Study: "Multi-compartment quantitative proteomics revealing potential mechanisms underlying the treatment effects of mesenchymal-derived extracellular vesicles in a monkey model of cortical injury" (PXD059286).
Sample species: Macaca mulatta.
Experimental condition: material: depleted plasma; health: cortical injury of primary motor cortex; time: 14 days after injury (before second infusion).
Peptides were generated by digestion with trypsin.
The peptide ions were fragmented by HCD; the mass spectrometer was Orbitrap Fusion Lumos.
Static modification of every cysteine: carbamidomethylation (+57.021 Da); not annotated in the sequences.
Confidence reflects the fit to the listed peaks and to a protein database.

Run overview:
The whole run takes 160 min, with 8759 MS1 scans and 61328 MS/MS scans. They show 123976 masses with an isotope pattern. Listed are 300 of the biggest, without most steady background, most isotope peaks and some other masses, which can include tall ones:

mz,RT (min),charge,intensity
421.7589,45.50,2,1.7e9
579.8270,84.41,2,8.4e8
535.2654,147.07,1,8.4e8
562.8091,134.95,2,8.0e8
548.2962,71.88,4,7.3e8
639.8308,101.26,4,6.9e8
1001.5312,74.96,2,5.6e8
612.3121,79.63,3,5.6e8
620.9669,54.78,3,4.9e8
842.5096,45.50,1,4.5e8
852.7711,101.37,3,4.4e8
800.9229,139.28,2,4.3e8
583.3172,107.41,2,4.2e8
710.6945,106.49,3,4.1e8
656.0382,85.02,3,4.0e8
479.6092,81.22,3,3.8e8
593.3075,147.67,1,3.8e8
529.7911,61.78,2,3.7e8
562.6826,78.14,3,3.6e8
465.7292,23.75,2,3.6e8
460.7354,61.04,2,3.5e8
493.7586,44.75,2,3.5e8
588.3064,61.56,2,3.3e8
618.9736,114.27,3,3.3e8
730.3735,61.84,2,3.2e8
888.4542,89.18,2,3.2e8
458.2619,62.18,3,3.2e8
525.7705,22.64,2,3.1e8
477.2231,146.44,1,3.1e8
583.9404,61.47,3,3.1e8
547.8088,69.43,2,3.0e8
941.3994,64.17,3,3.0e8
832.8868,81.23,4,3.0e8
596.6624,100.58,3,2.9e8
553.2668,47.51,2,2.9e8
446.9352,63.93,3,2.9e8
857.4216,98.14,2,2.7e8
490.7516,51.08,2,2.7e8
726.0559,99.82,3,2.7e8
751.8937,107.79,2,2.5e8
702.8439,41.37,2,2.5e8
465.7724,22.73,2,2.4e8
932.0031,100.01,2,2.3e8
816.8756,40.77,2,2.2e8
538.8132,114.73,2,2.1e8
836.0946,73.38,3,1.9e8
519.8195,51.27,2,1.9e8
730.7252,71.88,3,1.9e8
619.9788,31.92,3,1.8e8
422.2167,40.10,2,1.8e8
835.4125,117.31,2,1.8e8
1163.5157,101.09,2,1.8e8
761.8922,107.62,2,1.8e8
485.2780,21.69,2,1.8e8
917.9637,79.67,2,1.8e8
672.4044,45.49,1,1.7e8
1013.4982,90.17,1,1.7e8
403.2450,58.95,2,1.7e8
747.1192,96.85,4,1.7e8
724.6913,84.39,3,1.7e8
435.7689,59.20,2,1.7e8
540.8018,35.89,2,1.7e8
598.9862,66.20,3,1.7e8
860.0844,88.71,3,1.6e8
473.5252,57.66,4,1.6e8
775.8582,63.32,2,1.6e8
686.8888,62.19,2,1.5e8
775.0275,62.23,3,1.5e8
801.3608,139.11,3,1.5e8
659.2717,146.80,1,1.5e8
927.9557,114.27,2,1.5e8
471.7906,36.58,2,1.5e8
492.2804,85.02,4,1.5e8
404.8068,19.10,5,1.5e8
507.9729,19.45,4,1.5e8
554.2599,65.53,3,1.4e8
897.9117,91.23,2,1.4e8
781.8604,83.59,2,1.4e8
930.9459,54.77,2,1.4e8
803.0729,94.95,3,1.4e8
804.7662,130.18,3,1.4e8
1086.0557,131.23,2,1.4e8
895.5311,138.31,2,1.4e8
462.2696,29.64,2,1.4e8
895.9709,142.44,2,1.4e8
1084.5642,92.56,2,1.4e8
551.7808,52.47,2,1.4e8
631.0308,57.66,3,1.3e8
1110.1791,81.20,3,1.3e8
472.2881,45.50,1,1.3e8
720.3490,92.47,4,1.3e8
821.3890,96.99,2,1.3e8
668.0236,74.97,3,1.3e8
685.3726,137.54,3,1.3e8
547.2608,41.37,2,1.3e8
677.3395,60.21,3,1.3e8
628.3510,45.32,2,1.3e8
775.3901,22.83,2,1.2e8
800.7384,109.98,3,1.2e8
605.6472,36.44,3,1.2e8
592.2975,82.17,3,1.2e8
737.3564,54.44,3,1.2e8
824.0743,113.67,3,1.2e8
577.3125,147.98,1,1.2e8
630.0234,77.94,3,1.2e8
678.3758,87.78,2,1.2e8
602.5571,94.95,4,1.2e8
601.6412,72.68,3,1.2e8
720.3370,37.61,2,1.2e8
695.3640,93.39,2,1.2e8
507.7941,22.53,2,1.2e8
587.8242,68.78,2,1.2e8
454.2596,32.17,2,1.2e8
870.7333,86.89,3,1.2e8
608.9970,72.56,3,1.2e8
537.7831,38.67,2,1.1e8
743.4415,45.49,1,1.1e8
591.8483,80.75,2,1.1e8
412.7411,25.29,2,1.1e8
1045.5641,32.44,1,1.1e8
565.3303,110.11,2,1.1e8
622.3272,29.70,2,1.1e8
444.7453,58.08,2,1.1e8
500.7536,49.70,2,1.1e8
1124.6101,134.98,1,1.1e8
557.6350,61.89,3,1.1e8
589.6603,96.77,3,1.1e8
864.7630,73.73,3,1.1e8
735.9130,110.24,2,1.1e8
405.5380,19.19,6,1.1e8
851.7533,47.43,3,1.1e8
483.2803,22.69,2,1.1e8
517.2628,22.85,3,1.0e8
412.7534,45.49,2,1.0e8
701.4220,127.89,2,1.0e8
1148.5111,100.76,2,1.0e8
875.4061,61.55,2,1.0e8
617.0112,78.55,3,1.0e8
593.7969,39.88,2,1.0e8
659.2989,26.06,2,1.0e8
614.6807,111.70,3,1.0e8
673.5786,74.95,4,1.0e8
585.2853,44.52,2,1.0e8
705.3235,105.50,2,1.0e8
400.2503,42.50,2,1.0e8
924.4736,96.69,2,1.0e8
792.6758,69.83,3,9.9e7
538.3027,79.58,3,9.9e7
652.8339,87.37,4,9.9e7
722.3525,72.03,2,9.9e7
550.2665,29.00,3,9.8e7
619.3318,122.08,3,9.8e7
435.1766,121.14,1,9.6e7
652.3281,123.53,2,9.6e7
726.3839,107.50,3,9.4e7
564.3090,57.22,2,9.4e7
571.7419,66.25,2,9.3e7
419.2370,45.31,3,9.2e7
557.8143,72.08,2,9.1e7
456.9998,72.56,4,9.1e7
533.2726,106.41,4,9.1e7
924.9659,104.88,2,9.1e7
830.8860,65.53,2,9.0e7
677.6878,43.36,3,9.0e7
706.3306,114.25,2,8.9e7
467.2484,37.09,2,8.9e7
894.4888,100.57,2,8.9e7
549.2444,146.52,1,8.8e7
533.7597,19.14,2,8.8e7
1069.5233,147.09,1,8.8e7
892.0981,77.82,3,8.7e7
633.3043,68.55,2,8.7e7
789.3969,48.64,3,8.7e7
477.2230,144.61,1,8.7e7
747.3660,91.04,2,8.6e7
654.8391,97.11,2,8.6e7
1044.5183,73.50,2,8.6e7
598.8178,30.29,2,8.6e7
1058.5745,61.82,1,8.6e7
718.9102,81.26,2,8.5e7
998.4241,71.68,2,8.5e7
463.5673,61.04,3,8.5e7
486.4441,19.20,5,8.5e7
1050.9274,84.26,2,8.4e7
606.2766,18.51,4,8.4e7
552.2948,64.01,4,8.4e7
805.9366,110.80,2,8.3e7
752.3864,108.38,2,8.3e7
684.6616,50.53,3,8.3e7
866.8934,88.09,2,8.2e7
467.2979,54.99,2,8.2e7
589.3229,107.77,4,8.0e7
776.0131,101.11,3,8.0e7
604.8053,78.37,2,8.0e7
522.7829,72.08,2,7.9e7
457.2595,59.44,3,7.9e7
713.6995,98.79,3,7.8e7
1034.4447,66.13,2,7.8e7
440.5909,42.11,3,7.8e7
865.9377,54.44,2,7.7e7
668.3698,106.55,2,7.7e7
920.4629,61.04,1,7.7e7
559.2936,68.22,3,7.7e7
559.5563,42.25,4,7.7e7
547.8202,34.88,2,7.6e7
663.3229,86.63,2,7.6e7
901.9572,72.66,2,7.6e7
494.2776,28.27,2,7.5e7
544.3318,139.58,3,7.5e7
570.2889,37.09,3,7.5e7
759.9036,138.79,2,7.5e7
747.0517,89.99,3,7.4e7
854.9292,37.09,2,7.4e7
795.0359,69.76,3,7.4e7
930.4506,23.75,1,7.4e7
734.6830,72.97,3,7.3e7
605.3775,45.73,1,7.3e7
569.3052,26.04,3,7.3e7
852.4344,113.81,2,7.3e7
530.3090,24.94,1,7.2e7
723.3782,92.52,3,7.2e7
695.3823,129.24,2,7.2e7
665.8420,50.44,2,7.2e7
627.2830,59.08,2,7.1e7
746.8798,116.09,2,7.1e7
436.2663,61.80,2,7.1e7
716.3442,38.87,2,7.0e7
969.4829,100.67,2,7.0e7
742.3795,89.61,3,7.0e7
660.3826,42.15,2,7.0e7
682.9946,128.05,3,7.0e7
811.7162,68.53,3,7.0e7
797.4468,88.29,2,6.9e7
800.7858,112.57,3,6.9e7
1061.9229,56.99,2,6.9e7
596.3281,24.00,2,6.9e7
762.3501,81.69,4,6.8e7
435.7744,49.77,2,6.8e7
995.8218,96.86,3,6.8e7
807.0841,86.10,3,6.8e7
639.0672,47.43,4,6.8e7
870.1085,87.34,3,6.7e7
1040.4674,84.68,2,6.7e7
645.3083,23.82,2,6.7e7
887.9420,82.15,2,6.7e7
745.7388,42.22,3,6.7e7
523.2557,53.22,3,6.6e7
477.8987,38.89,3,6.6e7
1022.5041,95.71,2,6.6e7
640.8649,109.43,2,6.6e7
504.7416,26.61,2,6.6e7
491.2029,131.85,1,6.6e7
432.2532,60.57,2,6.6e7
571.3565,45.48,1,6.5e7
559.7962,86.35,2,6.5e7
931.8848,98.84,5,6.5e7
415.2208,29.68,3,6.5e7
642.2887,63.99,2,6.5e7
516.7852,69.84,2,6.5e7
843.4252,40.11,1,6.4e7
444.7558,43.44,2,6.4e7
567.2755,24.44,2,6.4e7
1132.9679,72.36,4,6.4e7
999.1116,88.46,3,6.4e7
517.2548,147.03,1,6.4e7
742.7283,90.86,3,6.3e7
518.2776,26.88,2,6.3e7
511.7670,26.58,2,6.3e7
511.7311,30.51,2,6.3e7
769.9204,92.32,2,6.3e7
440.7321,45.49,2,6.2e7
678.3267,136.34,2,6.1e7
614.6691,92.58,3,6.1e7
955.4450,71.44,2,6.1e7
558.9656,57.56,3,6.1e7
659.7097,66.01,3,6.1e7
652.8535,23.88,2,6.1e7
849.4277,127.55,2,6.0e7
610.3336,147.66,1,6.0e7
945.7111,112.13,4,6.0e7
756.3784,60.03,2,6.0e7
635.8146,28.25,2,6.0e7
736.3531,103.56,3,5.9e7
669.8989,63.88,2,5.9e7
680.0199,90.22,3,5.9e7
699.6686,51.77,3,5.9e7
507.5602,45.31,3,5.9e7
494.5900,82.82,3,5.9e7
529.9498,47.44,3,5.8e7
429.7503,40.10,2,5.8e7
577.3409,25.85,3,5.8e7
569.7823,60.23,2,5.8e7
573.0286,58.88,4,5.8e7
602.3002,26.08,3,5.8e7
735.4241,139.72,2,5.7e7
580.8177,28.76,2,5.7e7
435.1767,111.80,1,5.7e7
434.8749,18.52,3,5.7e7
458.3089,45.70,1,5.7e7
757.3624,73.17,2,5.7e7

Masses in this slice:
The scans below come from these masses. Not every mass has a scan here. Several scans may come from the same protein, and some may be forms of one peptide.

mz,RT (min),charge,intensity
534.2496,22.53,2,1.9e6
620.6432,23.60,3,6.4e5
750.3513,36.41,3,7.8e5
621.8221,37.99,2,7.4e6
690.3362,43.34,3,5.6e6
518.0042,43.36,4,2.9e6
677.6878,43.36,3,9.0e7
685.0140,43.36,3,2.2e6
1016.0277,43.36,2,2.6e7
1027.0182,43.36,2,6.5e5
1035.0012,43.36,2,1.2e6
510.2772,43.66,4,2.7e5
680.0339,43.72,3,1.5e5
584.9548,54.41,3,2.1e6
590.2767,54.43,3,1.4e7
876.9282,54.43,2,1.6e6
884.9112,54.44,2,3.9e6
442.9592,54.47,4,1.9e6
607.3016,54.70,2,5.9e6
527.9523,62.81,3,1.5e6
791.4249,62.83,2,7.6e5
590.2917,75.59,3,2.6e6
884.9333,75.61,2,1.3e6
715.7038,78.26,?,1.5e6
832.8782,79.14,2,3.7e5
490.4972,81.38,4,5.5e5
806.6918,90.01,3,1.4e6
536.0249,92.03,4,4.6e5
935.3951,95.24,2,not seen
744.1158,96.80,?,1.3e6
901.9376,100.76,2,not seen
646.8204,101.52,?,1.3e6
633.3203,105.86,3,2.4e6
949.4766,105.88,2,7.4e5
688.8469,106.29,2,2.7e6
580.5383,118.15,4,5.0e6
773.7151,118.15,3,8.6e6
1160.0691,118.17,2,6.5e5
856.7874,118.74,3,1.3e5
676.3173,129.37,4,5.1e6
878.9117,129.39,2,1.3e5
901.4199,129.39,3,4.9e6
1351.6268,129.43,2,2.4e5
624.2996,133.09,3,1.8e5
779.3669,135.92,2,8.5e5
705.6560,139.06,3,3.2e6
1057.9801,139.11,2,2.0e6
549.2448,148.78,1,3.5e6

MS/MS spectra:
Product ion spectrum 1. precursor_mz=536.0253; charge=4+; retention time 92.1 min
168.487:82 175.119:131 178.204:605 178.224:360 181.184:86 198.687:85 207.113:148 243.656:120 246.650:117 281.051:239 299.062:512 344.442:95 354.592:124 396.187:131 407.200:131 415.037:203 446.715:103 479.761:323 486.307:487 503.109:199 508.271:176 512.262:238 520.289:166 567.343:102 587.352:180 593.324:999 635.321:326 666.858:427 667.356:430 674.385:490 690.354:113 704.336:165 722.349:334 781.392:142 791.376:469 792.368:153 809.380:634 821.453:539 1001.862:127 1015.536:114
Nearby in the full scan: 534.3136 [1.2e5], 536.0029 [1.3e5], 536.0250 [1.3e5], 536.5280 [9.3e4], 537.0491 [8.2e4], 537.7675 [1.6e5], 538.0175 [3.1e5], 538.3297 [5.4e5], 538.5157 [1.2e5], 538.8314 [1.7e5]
Leading candidate: SRYIDSSFGLGHFSTPLTR (firm)
Source protein: Amine oxidase (AOC3, A0A1D5RHN2)
Fragment annotation: 175.119 is y1; 243.656 is y4++; 396.187 is b7-H2O++; 407.200 is b3; 479.761 is y8++; 486.307 is y4; 508.271 is y9++; 520.289 is b4; 587.352 is y5; 593.324 is y11++; 635.321 is b5; 666.858 is y12++; 667.356 is y12++ 13C; 674.385 is y6; 704.336 is b6-H2O; 722.349 is b6; 791.376 is b7-H2O; 809.380 is b7; 821.453 is y7; 1015.536 is y9

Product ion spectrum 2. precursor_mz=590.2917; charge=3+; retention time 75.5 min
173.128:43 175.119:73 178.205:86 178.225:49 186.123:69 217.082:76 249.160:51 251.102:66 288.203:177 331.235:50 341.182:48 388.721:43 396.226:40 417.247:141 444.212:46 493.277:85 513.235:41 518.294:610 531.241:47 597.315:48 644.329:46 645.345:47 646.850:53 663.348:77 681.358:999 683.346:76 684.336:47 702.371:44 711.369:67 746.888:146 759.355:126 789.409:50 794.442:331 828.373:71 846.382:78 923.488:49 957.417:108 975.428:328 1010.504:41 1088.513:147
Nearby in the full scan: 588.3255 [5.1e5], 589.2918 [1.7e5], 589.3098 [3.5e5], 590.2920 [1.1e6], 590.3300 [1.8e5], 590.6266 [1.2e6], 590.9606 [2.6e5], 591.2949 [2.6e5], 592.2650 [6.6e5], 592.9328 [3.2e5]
Leading candidate: GKEESLDSELYTELR (firm)
Source protein: C-X-C motif chemokine (EGK_15792, A0A8J8XGV7)
Fragment annotation: 175.119 is y1; 186.123 is b2; 217.082 is internal-ES; 288.203 is y2; 341.182 is y5++; 388.721 is y6-H2O++; 417.247 is y3; 444.212 is b4; 513.235 is b5-H2O; 518.294 is y4; 531.241 is b5; 644.329 is b6; 663.348 is y5-H2O; 681.358 is y5; 759.355 is b7; 794.442 is y6; 828.373 is b8-H2O; 846.382 is b8; 923.488 is y7; 957.417 is b9-H2O; 975.428 is b9; 1088.513 is b10

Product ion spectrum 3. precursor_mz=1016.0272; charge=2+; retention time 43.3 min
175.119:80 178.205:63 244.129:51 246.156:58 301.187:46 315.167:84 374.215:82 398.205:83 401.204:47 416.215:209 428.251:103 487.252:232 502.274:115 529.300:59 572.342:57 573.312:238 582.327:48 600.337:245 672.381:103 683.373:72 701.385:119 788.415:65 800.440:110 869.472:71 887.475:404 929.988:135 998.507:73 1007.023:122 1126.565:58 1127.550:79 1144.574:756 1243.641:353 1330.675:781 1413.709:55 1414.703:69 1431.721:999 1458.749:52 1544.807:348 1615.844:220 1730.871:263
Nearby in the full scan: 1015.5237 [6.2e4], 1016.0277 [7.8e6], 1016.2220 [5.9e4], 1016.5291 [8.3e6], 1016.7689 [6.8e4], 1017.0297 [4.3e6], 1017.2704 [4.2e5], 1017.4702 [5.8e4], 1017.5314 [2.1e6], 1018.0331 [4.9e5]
Leading candidate: TAKDALTSVQESQVAQQAR (firm)
Source protein: Apolipoprotein C-III (EGK_06927, G7NC97)
Fragment annotation: 175.119 is y1; 244.129 is internal-KD; 246.156 is y2; 301.187 is b3; 315.167 is internal-AKD; 374.215 is y3; 398.205 is b4-H2O; 401.204 is internal-DALT; 416.215 is b4; 428.251 is internal-KDAL; 487.252 is b5; 502.274 is y4; 572.342 is a6; 573.312 is y5; 582.327 is b6-H2O; 600.337 is b6; 672.381 is y6; 683.373 is b7-H2O; 701.385 is b7; 788.415 is b8; 800.440 is y7; 869.472 is b9-H2O; 929.988 is y17++; 1007.023 is precursor-H2O++; 1127.550 is b11-NH3; 1243.641 is y11; 1330.675 is y12; 1413.709 is y13-H2O; 1414.703 is y13-NH3; 1431.721 is y13; 1458.749 is b14; 1544.807 is y14; 1615.844 is y15; 1730.871 is y16

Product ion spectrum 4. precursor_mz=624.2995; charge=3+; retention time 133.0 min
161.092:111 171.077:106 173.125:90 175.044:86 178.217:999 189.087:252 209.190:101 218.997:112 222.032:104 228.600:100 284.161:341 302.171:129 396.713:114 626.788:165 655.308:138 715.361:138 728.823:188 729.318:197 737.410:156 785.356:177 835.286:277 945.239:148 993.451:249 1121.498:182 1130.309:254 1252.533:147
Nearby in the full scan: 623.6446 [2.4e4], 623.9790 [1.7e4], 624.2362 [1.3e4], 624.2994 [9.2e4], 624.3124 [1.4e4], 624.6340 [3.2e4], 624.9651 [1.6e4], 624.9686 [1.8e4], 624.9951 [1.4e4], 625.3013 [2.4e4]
Leading candidate: TSLLGFMQDYMQHATK (good)
Source protein: Apolipoprotein C-III (EGK_06927, G7NC97)
Fragment annotation: 161.092 is a2; 171.077 is b2-H2O; 189.087 is b2; 284.161 is b3-H2O; 302.171 is b3; 626.788 is y10++; 715.361 is y6; 728.823 is y12++; 785.356 is y13++; 993.451 is y8; 1121.498 is y9; 1252.533 is y10

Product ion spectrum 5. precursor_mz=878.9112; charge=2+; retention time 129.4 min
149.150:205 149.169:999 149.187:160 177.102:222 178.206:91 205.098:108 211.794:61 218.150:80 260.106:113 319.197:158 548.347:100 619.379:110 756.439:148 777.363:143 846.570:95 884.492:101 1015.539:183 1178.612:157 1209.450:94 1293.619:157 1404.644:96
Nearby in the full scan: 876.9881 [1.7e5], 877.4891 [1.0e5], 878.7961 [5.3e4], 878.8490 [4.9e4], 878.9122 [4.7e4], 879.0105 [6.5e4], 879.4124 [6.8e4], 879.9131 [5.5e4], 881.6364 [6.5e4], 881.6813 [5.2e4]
Leading candidate: GFMQDYMQHATKTAK (firm)
Source protein: Apolipoprotein C-III (EGK_06927, G7NC97)
Fragment annotation: 177.102 is a2; 205.098 is b2; 218.150 is y2; 260.106 is internal-MQ; 319.197 is y3; 548.347 is y5; 619.379 is y6; 756.439 is y7; 884.492 is y8; 1015.539 is y9; 1178.612 is y10; 1293.619 is y11; 1404.644 is y12-NH3

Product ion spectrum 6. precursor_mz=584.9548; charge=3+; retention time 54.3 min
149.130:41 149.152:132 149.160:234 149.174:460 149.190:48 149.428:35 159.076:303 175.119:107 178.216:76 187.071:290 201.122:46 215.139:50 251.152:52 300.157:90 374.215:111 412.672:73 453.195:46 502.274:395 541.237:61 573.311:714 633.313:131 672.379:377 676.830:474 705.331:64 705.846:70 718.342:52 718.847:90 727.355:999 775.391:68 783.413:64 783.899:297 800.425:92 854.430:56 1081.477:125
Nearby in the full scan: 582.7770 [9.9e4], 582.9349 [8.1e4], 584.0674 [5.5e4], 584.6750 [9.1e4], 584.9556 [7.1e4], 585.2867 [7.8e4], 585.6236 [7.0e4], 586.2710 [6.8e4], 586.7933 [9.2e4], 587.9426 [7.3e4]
Compared with scan 3, this peptide measures about 278.20 Da lighter. Recurring here: scan 3's y1, y3, y4, y5 and y6.
Leading candidate: DALTSVQESQVAQQAR with a sodium ion in place of a proton (+21.982 Da); the site is not settled (good)
Source protein: Apolipoprotein C-III (EGK_06927, G7NC97)
Fragment annotation: 159.076 is a2; 175.119 is y1; 187.071 is b2; 215.139 is internal-LT; 300.157 is b3; 374.215 is y3; 502.274 is y4; 573.311 is y5; 633.313 is y11++; 672.379 is y6; 676.830 is y12++; 718.847 is y13-NH3++; 727.355 is y13++; 775.391 is y14-NH3++; 783.413 is y7-NH3; 783.899 is y14++; 1081.477 is b10

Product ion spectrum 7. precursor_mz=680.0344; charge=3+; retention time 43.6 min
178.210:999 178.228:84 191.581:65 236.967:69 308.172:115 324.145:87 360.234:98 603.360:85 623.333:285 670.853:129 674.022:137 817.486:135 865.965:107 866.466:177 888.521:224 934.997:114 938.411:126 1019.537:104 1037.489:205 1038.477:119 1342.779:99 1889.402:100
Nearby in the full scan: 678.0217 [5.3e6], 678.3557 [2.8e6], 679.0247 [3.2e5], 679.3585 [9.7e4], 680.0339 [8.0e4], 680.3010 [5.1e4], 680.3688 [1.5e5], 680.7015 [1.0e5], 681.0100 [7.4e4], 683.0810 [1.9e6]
Leading candidate: GIHCNQVEVIATLKDGRK (good)
Source protein: C-X-C motif chemokine (EGK_15792, A0A8J8XGV7)
Fragment annotation: 308.172 is b3; 360.234 is y3; 603.360 is y5; 623.333 is y16+++; 674.022 is precursor-H2O+++; 817.486 is y7; 865.965 is y15++; 866.466 is y15++ 13C; 888.521 is y8; 938.411 is b8; 1037.489 is b9

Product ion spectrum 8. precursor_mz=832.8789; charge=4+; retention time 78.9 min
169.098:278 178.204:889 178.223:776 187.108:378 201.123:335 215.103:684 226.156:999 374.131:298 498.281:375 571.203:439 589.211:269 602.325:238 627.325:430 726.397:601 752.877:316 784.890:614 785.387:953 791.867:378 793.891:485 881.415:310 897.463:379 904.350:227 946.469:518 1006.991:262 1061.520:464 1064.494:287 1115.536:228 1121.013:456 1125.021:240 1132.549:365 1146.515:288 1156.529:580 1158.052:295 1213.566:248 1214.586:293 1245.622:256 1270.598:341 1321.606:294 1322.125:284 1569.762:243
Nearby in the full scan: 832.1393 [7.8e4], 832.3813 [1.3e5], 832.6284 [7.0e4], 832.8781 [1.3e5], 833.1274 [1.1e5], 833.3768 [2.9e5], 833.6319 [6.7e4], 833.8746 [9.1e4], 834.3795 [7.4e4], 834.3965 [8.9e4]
Leading candidate: unidentified

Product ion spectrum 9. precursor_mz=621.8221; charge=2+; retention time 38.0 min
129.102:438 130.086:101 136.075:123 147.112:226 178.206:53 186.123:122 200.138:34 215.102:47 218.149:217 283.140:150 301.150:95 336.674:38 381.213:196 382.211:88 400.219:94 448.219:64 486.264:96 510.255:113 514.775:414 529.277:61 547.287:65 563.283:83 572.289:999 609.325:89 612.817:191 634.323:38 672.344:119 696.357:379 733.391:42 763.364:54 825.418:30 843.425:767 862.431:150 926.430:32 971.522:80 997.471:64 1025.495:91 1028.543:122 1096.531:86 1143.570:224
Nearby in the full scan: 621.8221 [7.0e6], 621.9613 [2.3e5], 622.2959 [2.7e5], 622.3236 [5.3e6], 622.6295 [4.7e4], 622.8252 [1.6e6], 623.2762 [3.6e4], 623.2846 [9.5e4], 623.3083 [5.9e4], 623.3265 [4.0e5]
Leading candidate: KLTFNEEYAK (speculative); alternatively KLTFNEEAYK (speculative)
Two adjacent residues could be the other way round.
Fragment annotation for the first candidate: 129.102 is y1-H2O; 130.086 is y1-NH3; 136.075 is imm Y; 147.112 is y1; 200.138 is y2-H2O; 218.149 is y2; 381.213 is y3; 510.255 is y4; 612.817 is precursor-H2O++; 733.391 is b6; 862.431 is b7; 1025.495 is b8; 1096.531 is b9

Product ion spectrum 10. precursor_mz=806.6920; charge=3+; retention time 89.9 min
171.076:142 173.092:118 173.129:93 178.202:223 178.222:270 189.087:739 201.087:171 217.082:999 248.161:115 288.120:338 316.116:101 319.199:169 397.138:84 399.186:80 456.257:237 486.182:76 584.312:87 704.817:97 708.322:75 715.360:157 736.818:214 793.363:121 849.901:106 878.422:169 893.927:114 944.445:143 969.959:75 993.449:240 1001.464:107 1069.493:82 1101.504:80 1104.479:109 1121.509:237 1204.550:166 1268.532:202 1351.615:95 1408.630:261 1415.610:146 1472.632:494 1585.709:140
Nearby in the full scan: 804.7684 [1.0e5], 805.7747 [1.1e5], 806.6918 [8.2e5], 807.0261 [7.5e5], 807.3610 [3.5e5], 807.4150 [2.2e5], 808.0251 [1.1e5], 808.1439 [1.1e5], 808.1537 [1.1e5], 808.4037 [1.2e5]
Against scan 4, the neutral mass is about 547.18 Da heavier. The peaks in common include scan 4's y6, y8 and y9.
Leading candidate: SEAEDTSLLGFM(ox)QDYMQHATK (firm)
Source protein: Apolipoprotein C-III (EGK_06927, G7NC97)
Fragment annotation: 173.092 is internal-AT; 189.087 is a2; 201.087 is internal-EA; 217.082 is b2; 248.161 is y2; 288.120 is b3; 316.116 is internal-AED; 319.199 is y3; 456.257 is y4; 584.312 is y5; 704.817 is y12-CH4SO++; 715.360 is y6; 736.818 is y12++; 793.363 is y13++; 849.901 is y14++; 878.422 is y7; 993.449 is y8; 1001.464 is y17++; 1069.493 is y19-CH4SO++; 1101.504 is y19++; 1104.479 is y9-NH3; 1121.509 is y9; 1204.550 is y10-CH4SO; 1268.532 is y10; 1351.615 is y11-CH4SO; 1408.630 is y12-CH4SO; 1415.610 is y11; 1472.632 is y12; 1585.709 is y13

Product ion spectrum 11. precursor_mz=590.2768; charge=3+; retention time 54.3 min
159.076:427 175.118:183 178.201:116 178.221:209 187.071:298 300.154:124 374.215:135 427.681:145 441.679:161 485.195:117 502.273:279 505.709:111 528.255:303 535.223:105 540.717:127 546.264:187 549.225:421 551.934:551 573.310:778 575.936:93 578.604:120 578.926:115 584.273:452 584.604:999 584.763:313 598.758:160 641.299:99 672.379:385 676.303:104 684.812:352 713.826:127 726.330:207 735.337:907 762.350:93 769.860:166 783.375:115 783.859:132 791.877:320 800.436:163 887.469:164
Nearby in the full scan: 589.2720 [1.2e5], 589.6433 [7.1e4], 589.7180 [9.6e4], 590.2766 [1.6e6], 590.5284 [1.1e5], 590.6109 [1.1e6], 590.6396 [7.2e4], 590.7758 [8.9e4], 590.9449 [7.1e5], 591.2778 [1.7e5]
Relative to scan 6, the neutral mass is about 15.97 Da heavier. Shared peaks include that scan's b2, b3, y1, y3, y4, y5 and y6. Shifted by that mass, divided by the ion's charge: that scan's y11++ to 641.299, y12++ to 684.812, y13++ to 735.337, y14++ to 791.877.
Leading candidate: DALTSVQESQVAQQAR, carrying a calcium ion in place of two protons (+37.947 Da) at an undetermined site (good)
Source protein: Apolipoprotein C-III (EGK_06927, G7NC97)
Fragment annotation: 159.076 is a2; 175.118 is y1; 187.071 is b2; 300.154 is b3; 374.215 is y3; 502.273 is y4; 528.255 is y14+++; 551.934 is y15+++; 573.310 is y5; 584.273 is precursor-H2O+++; 584.604 is precursor-NH3+++; 641.299 is y11++; 672.379 is y6; 676.303 is y12-NH3++; 684.812 is y12++; 726.330 is y13-H2O++; 735.337 is y13++; 791.877 is y14++; 800.436 is y7; 887.469 is y8

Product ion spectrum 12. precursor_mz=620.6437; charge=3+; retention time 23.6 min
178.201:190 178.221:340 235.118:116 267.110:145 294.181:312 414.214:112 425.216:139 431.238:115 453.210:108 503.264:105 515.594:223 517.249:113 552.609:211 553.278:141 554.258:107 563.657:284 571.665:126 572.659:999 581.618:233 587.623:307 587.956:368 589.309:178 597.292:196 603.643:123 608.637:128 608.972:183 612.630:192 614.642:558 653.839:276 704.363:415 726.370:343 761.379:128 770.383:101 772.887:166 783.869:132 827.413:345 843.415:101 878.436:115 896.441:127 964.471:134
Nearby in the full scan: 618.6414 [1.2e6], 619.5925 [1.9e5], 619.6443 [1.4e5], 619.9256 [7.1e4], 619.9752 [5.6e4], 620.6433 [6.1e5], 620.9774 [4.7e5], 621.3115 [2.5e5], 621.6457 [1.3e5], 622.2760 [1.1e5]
Leading candidate: VSEHTLGTAHTHSAHFK (firm)
Source protein: Amine oxidase (AOC3, A0A1D5RHN2)
Fragment annotation: 267.110 is internal-EH; 294.181 is y2; 414.214 is y7++; 425.216 is a4; 431.238 is y3; 453.210 is b4; 515.594 is y14+++; 517.249 is b10++; 554.258 is b5; 587.623 is y16+++; 587.956 is y16+++ 13C; 589.309 is y5; 597.292 is y11++; 614.642 is precursor-H2O+++; 653.839 is y12++; 704.363 is y13++; 726.370 is y6; 772.887 is y14++; 783.869 is b15++; 827.413 is y7; 878.436 is b9-H2O; 896.441 is b9; 964.471 is y8

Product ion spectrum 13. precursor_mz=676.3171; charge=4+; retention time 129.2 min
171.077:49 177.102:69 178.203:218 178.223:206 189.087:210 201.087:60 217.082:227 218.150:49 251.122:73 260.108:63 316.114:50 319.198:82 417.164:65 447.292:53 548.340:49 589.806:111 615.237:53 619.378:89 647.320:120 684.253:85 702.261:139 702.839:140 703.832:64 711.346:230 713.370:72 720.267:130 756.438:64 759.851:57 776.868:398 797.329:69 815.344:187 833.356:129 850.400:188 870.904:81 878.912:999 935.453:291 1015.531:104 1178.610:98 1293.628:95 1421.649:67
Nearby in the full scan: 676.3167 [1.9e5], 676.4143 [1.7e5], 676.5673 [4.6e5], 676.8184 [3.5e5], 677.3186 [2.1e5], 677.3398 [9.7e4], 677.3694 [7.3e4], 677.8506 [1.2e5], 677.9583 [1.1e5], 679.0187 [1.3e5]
Compared with scan 5, this peptide measures about 945.43 Da heavier. The two peak together, so the shorter may have broken off the longer in the ion source. The peaks in common include scan 5's y2, y3, y5, y6, y7, y9, y10 and y11.
Leading candidate: SEAEDTSLLGFMQDYMQHATKTAK (firm)
Source protein: Apolipoprotein C-III (EGK_06927, G7NC97)
Fragment annotation: 189.087 is a2; 201.087 is internal-EA; 217.082 is b2; 218.150 is y2; 260.108 is internal-MQ; 316.114 is internal-AED; 319.198 is y3; 417.164 is b4; 447.292 is y4; 548.340 is y5; 589.806 is y10++; 619.378 is y6; 647.320 is y11++; 702.261 is b7-H2O; 702.839 is y12-NH3++; 711.346 is y12++; 720.267 is b7; 756.438 is y7; 776.868 is y13++; 815.344 is b8-H2O; 833.356 is b8; 850.400 is y14++; 878.912 is y15++; 935.453 is y16++; 1015.531 is y9; 1178.610 is y10; 1293.628 is y11

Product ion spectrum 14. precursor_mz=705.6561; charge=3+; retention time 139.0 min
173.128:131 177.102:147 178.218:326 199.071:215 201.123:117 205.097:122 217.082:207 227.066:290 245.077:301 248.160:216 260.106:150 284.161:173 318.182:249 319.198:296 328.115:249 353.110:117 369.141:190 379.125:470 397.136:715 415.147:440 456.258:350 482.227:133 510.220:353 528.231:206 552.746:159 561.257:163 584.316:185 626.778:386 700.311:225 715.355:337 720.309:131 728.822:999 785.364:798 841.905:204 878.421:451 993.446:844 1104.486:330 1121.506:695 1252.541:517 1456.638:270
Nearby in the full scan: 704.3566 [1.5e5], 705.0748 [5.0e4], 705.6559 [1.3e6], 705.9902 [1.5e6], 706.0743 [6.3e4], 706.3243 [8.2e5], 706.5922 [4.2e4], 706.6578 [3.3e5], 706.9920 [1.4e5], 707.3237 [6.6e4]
Relative to scan 4, the neutral mass is about 244.07 Da heavier. Recurring here: scan 4's y6, y8, y9, y10, y10++, y12++ and y13++.
Leading candidate: EDTSLLGFMQDYMQHATK (firm)
Source protein: Apolipoprotein C-III (EGK_06927, G7NC97)
Fragment annotation: 173.128 is internal-SL-CO; 177.102 is internal-GF-CO; 201.123 is internal-SL; 205.097 is internal-GF; 217.082 is a2; 227.066 is b2-H2O; 245.077 is b2; 248.160 is y2; 260.106 is internal-MQ; 318.182 is internal-LGF; 319.198 is y3; 328.115 is b3-H2O; 415.147 is b4-H2O; 456.258 is y4; 528.231 is b5-H2O; 552.746 is y9-NH3++; 561.257 is y9++; 584.316 is y5; 626.778 is y10++; 700.311 is y11++; 715.355 is y6; 720.309 is y12-NH3++; 728.822 is y12++; 785.364 is y13++; 841.905 is y14++; 878.421 is y7; 993.446 is y8; 1121.506 is y9; 1252.541 is y10; 1456.638 is y12

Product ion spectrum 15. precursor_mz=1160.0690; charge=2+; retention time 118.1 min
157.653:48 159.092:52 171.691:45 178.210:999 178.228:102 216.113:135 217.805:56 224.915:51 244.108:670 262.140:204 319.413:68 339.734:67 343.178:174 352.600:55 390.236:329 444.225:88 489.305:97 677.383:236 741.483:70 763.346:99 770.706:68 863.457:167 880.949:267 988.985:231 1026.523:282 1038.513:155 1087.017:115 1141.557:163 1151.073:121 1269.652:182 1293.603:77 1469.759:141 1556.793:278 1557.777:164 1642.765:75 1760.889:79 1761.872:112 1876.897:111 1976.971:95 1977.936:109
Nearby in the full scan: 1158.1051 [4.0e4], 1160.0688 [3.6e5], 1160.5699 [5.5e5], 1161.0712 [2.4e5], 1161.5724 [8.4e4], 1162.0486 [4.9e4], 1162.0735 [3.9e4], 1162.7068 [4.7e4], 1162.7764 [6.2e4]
Leading candidate: GWVTDGFSSLKDYWSTVKDK (firm)
Source protein: Apolipoprotein C-III (EGK_06927, G7NC97)
Fragment annotation: 159.092 is imm W; 216.113 is a2; 244.108 is b2; 262.140 is y2; 343.178 is b3; 390.236 is y3; 444.225 is b4; 489.305 is y4; 677.383 is y6; 763.346 is b7; 863.457 is y7; 880.949 is y15++; 988.985 is y17++; 1026.523 is y8; 1038.513 is y18++; 1087.017 is b19++; 1141.557 is y9; 1151.073 is precursor-H2O++; 1269.652 is y10; 1293.603 is b12; 1469.759 is y12; 1556.793 is y13; 1642.765 is b14; 1760.889 is y15; 1976.971 is y17

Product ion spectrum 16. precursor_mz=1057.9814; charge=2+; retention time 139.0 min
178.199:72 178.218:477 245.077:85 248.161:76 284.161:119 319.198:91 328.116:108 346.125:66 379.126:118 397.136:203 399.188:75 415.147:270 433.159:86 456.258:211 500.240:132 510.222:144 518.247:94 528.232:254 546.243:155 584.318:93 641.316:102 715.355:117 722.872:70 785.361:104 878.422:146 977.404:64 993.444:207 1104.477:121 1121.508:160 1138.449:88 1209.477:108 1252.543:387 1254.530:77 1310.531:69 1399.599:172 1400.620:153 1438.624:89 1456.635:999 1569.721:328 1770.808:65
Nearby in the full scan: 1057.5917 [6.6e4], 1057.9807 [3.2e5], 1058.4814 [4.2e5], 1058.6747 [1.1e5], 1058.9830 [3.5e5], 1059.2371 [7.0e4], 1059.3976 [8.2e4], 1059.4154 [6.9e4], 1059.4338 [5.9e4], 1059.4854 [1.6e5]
The same neutral mass as scan 14, at another charge and at about the same time. Recurring here: that scan's y5, y6, y7, y8, y9, y10, y12 and y13++.
Leading candidate: EDTSLLGFMQDYMQHATK (firm)
Source protein: Apolipoprotein C-III (EGK_06927, G7NC97)
Fragment annotation: 245.077 is b2; 248.161 is y2; 319.198 is y3; 328.116 is b3-H2O; 346.125 is b3; 415.147 is b4-H2O; 433.159 is b4; 456.258 is y4; 518.247 is a5; 528.232 is b5-H2O; 546.243 is b5; 584.318 is y5; 641.316 is b6-H2O; 715.355 is y6; 785.361 is y13++; 878.422 is y7; 993.444 is y8; 1104.477 is y9-NH3; 1121.508 is y9; 1252.543 is y10; 1399.599 is y11; 1400.620 is b12; 1438.624 is y12-H2O; 1456.635 is y12; 1569.721 is y13

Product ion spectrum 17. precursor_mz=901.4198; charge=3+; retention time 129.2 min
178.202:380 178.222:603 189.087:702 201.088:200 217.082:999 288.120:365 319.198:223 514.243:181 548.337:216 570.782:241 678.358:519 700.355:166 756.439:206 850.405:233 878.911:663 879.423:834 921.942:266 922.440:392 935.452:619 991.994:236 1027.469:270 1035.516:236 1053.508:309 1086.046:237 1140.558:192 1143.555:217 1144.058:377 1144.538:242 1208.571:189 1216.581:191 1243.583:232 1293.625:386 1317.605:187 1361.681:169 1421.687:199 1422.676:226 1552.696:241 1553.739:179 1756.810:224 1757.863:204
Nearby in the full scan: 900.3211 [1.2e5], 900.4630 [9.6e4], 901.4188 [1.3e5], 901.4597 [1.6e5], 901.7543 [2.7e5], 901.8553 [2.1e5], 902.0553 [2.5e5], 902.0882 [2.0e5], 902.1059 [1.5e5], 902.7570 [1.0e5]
Same neutral mass as scan 13, at another charge and at about the same time. The peaks in common include that scan's b2, y3, y5, y7, y11, y14++, y15++ and y16++.
Leading candidate: SEAEDTSLLGFMQDYMQHATKTAK (firm)
Source protein: Apolipoprotein C-III (EGK_06927, G7NC97)
Fragment annotation: 189.087 is a2; 201.088 is internal-EA; 217.082 is b2; 288.120 is b3; 319.198 is y3; 548.337 is y5; 756.439 is y7; 850.405 is y14++; 878.911 is y15++; 935.452 is y16++; 991.994 is y17++; 1035.516 is y18++; 1086.046 is y19++; 1143.555 is y20++; 1144.058 is y20++ 13C; 1243.583 is y22++; 1293.625 is y11; 1421.687 is y12; 1552.696 is y13; 1756.810 is y15

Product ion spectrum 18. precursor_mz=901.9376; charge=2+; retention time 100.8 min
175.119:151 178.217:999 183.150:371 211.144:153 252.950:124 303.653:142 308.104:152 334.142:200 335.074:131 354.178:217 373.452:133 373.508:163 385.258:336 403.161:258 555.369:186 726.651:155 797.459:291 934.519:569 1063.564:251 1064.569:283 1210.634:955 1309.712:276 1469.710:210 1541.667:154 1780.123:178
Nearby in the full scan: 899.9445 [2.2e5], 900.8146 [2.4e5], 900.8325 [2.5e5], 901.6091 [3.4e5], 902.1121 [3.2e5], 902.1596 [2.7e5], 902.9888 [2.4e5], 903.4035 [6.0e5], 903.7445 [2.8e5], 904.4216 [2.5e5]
Leading candidate: DAFCVFEHNQGLPLR (firm)
Source protein: Amine oxidase (AOC3, A0A1D5RHN2)
Fragment annotation: 175.119 is y1; 183.150 is internal-LP-CO; 211.144 is internal-LP; 334.142 is b3; 385.258 is y3; 555.369 is y5; 797.459 is y7; 934.519 is y8; 1063.564 is y9; 1064.569 is y9 13C; 1210.634 is y10; 1309.712 is y11; 1469.710 is y12

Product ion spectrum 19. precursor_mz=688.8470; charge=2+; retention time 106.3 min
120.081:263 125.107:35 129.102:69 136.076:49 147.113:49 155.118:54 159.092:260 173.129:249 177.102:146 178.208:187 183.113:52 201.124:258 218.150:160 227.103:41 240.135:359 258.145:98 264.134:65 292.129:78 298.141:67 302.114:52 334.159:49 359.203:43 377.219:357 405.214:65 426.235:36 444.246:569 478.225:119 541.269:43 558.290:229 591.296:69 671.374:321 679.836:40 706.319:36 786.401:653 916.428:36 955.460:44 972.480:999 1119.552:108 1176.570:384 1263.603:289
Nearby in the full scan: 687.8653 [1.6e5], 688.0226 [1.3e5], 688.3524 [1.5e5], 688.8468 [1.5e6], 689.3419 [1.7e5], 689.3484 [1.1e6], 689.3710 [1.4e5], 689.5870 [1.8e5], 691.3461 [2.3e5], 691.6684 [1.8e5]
Leading candidate: LSGFWDLNPEAK (firm)
Source protein: Apolipoprotein C-III (EGK_06927, G7NC97)
Fragment annotation: 120.081 is imm F; 129.102 is y1-H2O; 147.113 is y1; 159.092 is imm W; 173.129 is a2; 183.113 is b2-H2O; 201.124 is b2; 218.150 is y2; 227.103 is internal-PE; 240.135 is b3-H2O; 258.145 is b3; 292.129 is internal-SGF; 298.141 is internal-PEA; 302.114 is internal-WD; 334.159 is internal-FW; 377.219 is a4; 405.214 is b4; 426.235 is y4-H2O; 444.246 is y4; 558.290 is y5; 591.296 is b5; 671.374 is y6; 679.836 is precursor-H2O++; 706.319 is b6; 786.401 is y7; 916.428 is b8-NH3; 955.460 is y8-NH3; 972.480 is y8; 1119.552 is y9; 1176.570 is y10; 1263.603 is y11

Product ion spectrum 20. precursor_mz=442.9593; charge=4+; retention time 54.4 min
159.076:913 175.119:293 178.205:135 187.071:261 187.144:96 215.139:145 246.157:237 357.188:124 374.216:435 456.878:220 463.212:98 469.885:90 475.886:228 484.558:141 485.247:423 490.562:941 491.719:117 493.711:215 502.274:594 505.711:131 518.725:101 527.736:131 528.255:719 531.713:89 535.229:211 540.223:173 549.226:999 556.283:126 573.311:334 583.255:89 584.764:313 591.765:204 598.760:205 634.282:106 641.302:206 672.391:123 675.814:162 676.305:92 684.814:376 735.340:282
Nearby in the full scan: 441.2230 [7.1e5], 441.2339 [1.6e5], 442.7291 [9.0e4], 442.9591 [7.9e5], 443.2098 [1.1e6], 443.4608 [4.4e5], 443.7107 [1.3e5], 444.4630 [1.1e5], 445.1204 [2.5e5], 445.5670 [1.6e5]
Same neutral mass as scan 11, at another charge and at about the same time. Recurring here: scan 11's b2, y1, y3, y4, y5, y11++, y12++ and y13++.
Leading candidate: DALTSVQESQVAQQAR with a calcium ion in place of two protons (+37.947 Da) (unlocalised) (good)
Source protein: Apolipoprotein C-III (EGK_06927, G7NC97)
Fragment annotation: 159.076 is a2; 175.119 is y1; 187.071 is b2; 187.144 is internal-LT-CO; 215.139 is internal-LT; 246.157 is y2; 357.188 is y3-NH3; 374.216 is y3; 485.247 is y4-NH3; 502.274 is y4; 518.725 is y9-H2O++; 527.736 is y9++; 556.283 is y5-NH3; 573.311 is y5; 583.255 is y10-NH3++; 591.765 is y10++; 641.302 is y11++; 675.814 is y12-H2O++; 676.305 is y12-NH3++; 684.814 is y12++; 735.340 is y13++

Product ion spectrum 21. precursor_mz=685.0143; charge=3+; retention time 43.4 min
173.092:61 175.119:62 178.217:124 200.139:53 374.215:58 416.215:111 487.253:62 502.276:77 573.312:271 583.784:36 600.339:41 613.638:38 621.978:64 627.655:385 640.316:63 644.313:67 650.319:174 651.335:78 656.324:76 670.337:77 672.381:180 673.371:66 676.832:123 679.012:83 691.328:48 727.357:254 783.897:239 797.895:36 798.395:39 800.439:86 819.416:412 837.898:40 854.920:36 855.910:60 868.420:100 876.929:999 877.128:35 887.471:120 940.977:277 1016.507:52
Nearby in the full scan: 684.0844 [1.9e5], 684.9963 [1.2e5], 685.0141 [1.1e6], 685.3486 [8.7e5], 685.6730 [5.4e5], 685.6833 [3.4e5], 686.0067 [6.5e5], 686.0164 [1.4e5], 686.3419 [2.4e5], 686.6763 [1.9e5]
Relative to scan 3, this peptide measures about 21.98 Da heavier. Recurring here: that scan's b5, b6, y1, y3, y4, y5, y6 and y7. Moved by the same mass, divided by the ion's charge: that scan's y17++ to 940.977.
Leading candidate: TAKDALTSVQESQVAQQAR + a sodium ion in place of a proton (+21.982 Da) (site open) (good)
Source protein: Apolipoprotein C-III (EGK_06927, G7NC97)
Fragment annotation: 173.092 is b2; 175.119 is y1; 200.139 is internal-AK; 374.215 is y3; 416.215 is b4; 487.253 is b5; 502.276 is y4; 573.312 is y5; 583.784 is b11++; 600.339 is b6; 627.655 is y17+++; 651.335 is y18+++; 672.381 is y6; 676.832 is y12++; 679.012 is precursor-H2O+++; 691.328 is b13++; 727.357 is y13++; 783.897 is y14++; 800.439 is y7; 819.416 is y15++; 868.420 is y16-NH3++; 876.929 is y16++; 940.977 is y17++

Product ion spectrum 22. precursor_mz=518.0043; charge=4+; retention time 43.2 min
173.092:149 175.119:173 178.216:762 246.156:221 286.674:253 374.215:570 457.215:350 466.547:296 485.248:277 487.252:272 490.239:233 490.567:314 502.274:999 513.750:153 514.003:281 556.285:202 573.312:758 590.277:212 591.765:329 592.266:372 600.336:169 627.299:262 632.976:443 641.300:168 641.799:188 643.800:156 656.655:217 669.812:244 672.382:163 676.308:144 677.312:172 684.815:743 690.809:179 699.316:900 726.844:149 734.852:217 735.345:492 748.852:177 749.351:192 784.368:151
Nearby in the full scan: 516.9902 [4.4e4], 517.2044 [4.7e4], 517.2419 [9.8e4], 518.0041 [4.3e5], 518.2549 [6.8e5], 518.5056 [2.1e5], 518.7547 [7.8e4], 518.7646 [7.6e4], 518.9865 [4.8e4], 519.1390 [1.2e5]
Relative to scan 3, the neutral mass is about 37.95 Da heavier. Recurring here: scan 3's b5, b6, y1, y2, y3, y4, y5 and y6.
Leading candidate: TAKDALTSVQESQVAQQAR, carrying a calcium ion in place of two protons (+37.947 Da) at an undetermined site (good)
Source protein: Apolipoprotein C-III (EGK_06927, G7NC97)
Fragment annotation: 173.092 is b2; 175.119 is y1; 246.156 is y2; 374.215 is y3; 485.248 is y4-NH3; 487.252 is b5; 502.274 is y4; 513.750 is precursor-NH3++++; 514.003 is precursor-NH3++++ 13C; 556.285 is y5-NH3; 573.312 is y5; 591.765 is b11++; 592.266 is b11++ 13C; 600.336 is b6; 632.976 is y17+++; 641.300 is y11++; 641.799 is y11++ 13C; 656.655 is y18+++; 672.382 is y6; 684.815 is y12++; 690.809 is b13-NH3++; 699.316 is b13++; 735.345 is y13++; 748.852 is b14++; 749.351 is b14++ 13C; 784.368 is b15++

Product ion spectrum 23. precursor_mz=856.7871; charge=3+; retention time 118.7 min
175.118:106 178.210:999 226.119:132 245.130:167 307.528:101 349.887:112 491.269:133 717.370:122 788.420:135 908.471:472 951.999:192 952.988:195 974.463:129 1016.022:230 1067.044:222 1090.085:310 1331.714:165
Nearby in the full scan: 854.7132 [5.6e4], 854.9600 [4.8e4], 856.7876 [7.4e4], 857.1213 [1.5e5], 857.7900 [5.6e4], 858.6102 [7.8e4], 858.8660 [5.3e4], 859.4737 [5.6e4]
Leading candidate: (pyro)-QVILTQSPATLSLSPGERATLSCR (tentative)
Source protein: Ig-like domain-containing protein (F7H150), if the peptide is right
Fragment annotation: 175.118 is y1; 717.370 is y13++; 908.471 is y17++; 951.999 is y18++; 1016.022 is y19++

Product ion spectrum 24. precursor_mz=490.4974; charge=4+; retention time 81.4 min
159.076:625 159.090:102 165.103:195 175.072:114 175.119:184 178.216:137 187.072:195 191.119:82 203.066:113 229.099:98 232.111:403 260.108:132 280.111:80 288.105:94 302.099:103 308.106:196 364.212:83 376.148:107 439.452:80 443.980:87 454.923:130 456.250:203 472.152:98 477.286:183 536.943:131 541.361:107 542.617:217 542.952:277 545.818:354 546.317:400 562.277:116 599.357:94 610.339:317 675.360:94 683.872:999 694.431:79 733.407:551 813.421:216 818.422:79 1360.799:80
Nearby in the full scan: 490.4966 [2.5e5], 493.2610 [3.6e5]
Leading candidate: DAFCVFEHNQGLPLRR (firm)
Source protein: Amine oxidase (AOC3, A0A1D5RHN2)
Fragment annotation: 159.076 is a2; 175.119 is y1; 187.072 is b2; 232.111 is internal-CV-CO; 260.108 is internal-CV; 280.111 is internal-FC-CO; 308.106 is internal-FC; 364.212 is y9+++; 443.980 is y14++++; 456.250 is y11+++; 477.286 is y8++; 541.361 is y4; 542.617 is y13+++; 542.952 is y13+++ 13C; 545.818 is y9++; 546.317 is y9++ 13C; 610.339 is y10++; 675.360 is y11-NH3++; 683.872 is y11++; 694.431 is y6-NH3; 733.407 is y12++; 813.421 is y13++

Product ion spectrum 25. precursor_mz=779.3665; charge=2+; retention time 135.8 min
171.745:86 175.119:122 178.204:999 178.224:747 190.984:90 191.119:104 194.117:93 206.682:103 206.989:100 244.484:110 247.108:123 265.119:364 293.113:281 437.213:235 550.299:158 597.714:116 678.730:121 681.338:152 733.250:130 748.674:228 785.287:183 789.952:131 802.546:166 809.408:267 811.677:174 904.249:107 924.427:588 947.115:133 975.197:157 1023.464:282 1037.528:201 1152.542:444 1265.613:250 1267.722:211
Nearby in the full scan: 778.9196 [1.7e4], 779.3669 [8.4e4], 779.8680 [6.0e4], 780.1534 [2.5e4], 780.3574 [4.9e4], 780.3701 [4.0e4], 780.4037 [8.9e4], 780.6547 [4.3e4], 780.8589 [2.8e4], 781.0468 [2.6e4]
Leading candidate: EYLDIDQMIFDR (firm)
Source protein: Amine oxidase (AOC3, A0A1D5RHN2)
Fragment annotation: 175.119 is y1; 265.119 is a2; 293.113 is b2; 437.213 is y3; 550.299 is y4; 681.338 is y5; 809.408 is y6; 924.427 is y7; 1037.528 is y8; 1152.542 is y9; 1265.613 is y10

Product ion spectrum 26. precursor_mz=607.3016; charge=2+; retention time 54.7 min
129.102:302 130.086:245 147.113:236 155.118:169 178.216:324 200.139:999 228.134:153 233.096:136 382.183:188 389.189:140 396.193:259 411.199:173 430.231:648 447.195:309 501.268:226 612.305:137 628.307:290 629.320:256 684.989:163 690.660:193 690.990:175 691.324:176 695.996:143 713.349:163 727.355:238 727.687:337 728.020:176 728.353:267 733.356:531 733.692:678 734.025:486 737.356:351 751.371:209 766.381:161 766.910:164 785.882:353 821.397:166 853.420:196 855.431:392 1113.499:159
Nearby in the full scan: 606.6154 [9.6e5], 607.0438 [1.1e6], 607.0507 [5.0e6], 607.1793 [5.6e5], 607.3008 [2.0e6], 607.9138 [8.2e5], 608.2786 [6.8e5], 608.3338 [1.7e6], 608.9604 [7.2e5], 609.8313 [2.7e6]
Leading candidate: unassigned

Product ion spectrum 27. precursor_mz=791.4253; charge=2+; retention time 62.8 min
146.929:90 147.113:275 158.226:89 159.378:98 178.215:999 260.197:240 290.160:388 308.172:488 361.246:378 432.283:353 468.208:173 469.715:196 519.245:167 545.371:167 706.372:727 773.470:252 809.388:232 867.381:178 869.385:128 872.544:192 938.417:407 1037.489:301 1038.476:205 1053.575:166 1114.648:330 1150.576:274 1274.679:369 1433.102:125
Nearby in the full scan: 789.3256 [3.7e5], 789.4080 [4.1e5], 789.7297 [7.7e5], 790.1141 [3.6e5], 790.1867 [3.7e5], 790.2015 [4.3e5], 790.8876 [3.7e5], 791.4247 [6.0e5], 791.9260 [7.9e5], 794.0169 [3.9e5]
Against scan 7, the neutral mass is about 456.25 Da lighter. Recurring here: that scan's b3, b8 and b9. Shifted by that mass: scan 7's y5 to 147.113 (y1 here), y7 to 361.246 (y3 here), y8 to 432.283 (y4 here).
Leading candidate: GIHCNQVEVIATLK (firm)
Source protein: C-X-C motif chemokine (EGK_15792, A0A8J8XGV7)
Fragment annotation: 147.113 is y1; 260.197 is y2; 290.160 is b3-H2O; 308.172 is b3; 361.246 is y3; 432.283 is y4; 468.208 is b4; 469.715 is b8++; 519.245 is b9++; 545.371 is y5; 706.372 is y12++; 773.470 is y7; 872.544 is y8; 938.417 is b8; 1037.489 is b9; 1114.648 is y10; 1150.576 is b10; 1274.679 is y11

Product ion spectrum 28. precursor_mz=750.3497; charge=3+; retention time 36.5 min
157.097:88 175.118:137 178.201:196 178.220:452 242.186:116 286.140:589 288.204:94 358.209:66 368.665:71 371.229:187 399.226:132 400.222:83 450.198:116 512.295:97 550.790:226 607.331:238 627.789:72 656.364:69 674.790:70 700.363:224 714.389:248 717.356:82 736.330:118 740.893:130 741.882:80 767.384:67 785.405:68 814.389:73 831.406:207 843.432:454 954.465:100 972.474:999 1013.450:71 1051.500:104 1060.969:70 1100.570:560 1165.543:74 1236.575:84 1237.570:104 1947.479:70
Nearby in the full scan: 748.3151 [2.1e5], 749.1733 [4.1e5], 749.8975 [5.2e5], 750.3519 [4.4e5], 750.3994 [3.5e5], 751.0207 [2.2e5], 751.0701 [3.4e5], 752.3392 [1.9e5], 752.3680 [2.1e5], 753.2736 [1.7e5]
Leading candidate: not identified

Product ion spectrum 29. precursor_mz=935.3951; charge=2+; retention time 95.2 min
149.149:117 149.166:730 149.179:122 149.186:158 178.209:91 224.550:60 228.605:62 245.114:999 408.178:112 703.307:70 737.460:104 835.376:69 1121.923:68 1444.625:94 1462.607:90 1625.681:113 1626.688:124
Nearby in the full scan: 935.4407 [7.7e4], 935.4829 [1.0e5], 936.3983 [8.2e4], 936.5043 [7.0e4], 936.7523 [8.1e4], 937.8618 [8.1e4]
Leading candidate: QEHPVETEYDSFYPE (tentative)
Source protein: Fibrinogen gamma chain (EGK_16177, F6UYY8), if the peptide is right
Fragment annotation: 245.114 is y2; 408.178 is y3; 703.307 is b6-NH3; 1444.625 is b12-H2O; 1462.607 is b12; 1625.681 is b13; 1626.688 is b13 13C

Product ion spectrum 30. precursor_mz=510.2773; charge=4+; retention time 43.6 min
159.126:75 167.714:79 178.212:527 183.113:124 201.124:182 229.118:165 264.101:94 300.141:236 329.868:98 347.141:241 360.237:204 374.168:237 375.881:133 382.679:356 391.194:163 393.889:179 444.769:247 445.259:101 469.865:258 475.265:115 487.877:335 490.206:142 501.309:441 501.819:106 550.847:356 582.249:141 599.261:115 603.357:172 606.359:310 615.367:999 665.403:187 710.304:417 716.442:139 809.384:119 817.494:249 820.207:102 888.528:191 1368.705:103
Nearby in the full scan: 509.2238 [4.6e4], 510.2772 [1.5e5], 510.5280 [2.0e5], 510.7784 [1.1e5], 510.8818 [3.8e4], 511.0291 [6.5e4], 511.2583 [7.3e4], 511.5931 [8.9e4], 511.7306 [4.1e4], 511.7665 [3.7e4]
The same neutral mass as scan 7, in a different charge state and at about the same time. Recurring here: scan 7's y3, y5, y7 and y8.
Leading candidate: GIHCNQVEVIATLKDGRK (firm)
Source protein: C-X-C motif chemokine (EGK_15792, A0A8J8XGV7)
Fragment annotation: 201.124 is internal-VE-CO; 229.118 is internal-VE; 347.141 is b6-NH3++; 360.237 is y3; 444.769 is y8++; 475.265 is y4; 501.309 is y9++; 550.847 is y10++; 582.249 is b5; 603.357 is y5; 606.359 is y11-H2O++; 615.367 is y11++; 710.304 is b6; 716.442 is y6; 809.384 is b7; 817.494 is y7; 888.528 is y8

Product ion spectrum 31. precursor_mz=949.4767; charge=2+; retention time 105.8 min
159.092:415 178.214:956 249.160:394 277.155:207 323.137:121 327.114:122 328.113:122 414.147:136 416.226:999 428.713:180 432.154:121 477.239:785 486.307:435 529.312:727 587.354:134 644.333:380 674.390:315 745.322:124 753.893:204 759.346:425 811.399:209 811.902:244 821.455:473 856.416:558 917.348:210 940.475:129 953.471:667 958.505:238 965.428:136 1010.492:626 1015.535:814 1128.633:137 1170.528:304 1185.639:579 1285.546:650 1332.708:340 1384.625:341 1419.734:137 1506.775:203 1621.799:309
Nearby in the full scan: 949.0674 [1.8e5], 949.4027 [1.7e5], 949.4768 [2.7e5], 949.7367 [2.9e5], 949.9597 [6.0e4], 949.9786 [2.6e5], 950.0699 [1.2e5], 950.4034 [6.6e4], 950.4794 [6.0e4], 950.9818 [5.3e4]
Compared with scan 1, the neutral mass is about 243.13 Da lighter. Shared peaks include scan 1's y4, y5, y6, y7 and y9. Moved by the same mass: scan 1's b4 to 277.155 (b2 here).
Leading candidate: YIDSSFGLGHFSTPLTR (firm)
Source protein: Amine oxidase (AOC3, A0A1D5RHN2)
Fragment annotation: 249.160 is a2; 277.155 is b2; 486.307 is y4; 587.354 is y5; 674.390 is y6; 753.893 is y14++; 811.399 is y15++; 811.902 is b15++; 821.455 is y7; 940.475 is precursor-H2O++; 958.505 is y8; 1015.535 is y9; 1128.633 is y10; 1185.639 is y11; 1332.708 is y12; 1419.734 is y13; 1506.775 is y14; 1621.799 is y15

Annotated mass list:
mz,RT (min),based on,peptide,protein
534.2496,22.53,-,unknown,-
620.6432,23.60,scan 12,VSEHTLGTAHTHSAHFK,AOC3
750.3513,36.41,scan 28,unknown,-
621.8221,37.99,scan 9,KLTFNEEYAK (only a guess),-
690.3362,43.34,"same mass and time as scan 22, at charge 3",TAKDALTSVQESQVAQQAR + a calcium ion in place of two protons (+37.947 Da) (site open),Apolipoprotein C-III (G7NC97)
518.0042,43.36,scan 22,TAKDALTSVQESQVAQQAR with a calcium ion in place of two protons (+37.947 Da); the site is not settled,Apolipoprotein C-III (G7NC97)
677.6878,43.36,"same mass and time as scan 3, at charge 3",TAKDALTSVQESQVAQQAR,Apolipoprotein C-III (G7NC97)
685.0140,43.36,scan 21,TAKDALTSVQESQVAQQAR + a sodium ion in place of a proton (+21.982 Da) (site open),Apolipoprotein C-III (G7NC97)
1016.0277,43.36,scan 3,TAKDALTSVQESQVAQQAR,Apolipoprotein C-III (G7NC97)
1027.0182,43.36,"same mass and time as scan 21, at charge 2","TAKDALTSVQESQVAQQAR and a sodium ion in place of a proton (+21.982 Da), position not fixed by the fragments",Apolipoprotein C-III (G7NC97)
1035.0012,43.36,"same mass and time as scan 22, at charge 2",TAKDALTSVQESQVAQQAR with a calcium ion in place of two protons (+37.947 Da) (unlocalised),Apolipoprotein C-III (G7NC97)
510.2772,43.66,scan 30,GIHCNQVEVIATLKDGRK,C-X-C motif chemokine (A0A8J8XGV7)
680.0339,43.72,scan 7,GIHCNQVEVIATLKDGRK,C-X-C motif chemokine (A0A8J8XGV7)
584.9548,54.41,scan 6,"DALTSVQESQVAQQAR and a sodium ion in place of a proton (+21.982 Da), position not fixed by the fragments",Apolipoprotein C-III (G7NC97)
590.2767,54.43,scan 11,DALTSVQESQVAQQAR with a calcium ion in place of two protons (+37.947 Da) (unlocalised),Apolipoprotein C-III (G7NC97)
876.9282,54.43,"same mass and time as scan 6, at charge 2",DALTSVQESQVAQQAR with a sodium ion in place of a proton (+21.982 Da); the site is not settled,Apolipoprotein C-III (G7NC97)
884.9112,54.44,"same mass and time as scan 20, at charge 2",DALTSVQESQVAQQAR with a calcium ion in place of two protons (+37.947 Da); the site is not settled,Apolipoprotein C-III (G7NC97)
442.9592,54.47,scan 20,"DALTSVQESQVAQQAR and a calcium ion in place of two protons (+37.947 Da), position not fixed by the fragments",Apolipoprotein C-III (G7NC97)
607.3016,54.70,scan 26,unknown,-
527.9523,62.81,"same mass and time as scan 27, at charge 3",GIHCNQVEVIATLK,C-X-C motif chemokine (A0A8J8XGV7)
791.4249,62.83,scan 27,GIHCNQVEVIATLK,C-X-C motif chemokine (A0A8J8XGV7)
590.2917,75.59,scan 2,GKEESLDSELYTELR,C-X-C motif chemokine (A0A8J8XGV7)
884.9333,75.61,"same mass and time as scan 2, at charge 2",GKEESLDSELYTELR,C-X-C motif chemokine (A0A8J8XGV7)
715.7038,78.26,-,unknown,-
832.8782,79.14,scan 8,unknown,-
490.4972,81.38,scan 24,DAFCVFEHNQGLPLRR,AOC3
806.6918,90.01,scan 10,SEAEDTSLLGFM(ox)QDYMQHATK,Apolipoprotein C-III (G7NC97)
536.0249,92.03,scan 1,SRYIDSSFGLGHFSTPLTR,AOC3
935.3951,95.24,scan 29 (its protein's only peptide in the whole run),QEHPVETEYDSFYPE (uncertain),"Fibrinogen gamma chain (F6UYY8), if the peptide is right (rests on one peptide)"
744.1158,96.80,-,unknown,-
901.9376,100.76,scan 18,DAFCVFEHNQGLPLR,AOC3
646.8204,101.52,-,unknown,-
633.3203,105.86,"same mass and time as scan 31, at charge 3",YIDSSFGLGHFSTPLTR,AOC3
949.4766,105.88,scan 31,YIDSSFGLGHFSTPLTR,AOC3
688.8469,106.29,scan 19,LSGFWDLNPEAK,Apolipoprotein C-III (G7NC97)
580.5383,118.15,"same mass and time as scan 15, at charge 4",GWVTDGFSSLKDYWSTVKDK,Apolipoprotein C-III (G7NC97)
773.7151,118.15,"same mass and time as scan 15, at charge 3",GWVTDGFSSLKDYWSTVKDK,Apolipoprotein C-III (G7NC97)
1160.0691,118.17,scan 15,GWVTDGFSSLKDYWSTVKDK,Apolipoprotein C-III (G7NC97)
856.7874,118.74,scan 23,(pyro)-QVILTQSPATLSLSPGERATLSCR (uncertain),"Ig-like domain-containing protein (F7H150), if the peptide is right"
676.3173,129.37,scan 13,SEAEDTSLLGFMQDYMQHATKTAK,Apolipoprotein C-III (G7NC97)
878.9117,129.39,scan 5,GFMQDYMQHATKTAK,Apolipoprotein C-III (G7NC97)
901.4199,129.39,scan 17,SEAEDTSLLGFMQDYMQHATKTAK,Apolipoprotein C-III (G7NC97)
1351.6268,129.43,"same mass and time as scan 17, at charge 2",SEAEDTSLLGFMQDYMQHATKTAK,Apolipoprotein C-III (G7NC97)
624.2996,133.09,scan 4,TSLLGFMQDYMQHATK,Apolipoprotein C-III (G7NC97)
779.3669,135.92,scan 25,EYLDIDQMIFDR,AOC3
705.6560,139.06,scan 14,EDTSLLGFMQDYMQHATK,Apolipoprotein C-III (G7NC97)
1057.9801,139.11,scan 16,EDTSLLGFMQDYMQHATK,Apolipoprotein C-III (G7NC97)
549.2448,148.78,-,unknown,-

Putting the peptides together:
- Scans 1, 12, 18, 24, 25 and 31: 6 peptides of Amine oxidase (AOC3, A0A1D5RHN2). These scans cover residues 185-196, 392-410, 437-452 and 521-537 of its 773 residues.
- Scans 2, 7, 27 and 30: 3 peptides of C-X-C motif chemokine (EGK_15792, A0A8J8XGV7). These scans cover residues 48-62 and 86-103 of its 128 residues.
- Scans 3, 4, 5, 6, 10, 11, 13, 14, 15, 16, 17, 19, 20, 21 and 22: 9 peptides of Apolipoprotein C-III (EGK_06927, G7NC97). These scans cover residues 39-110 of its 117 residues.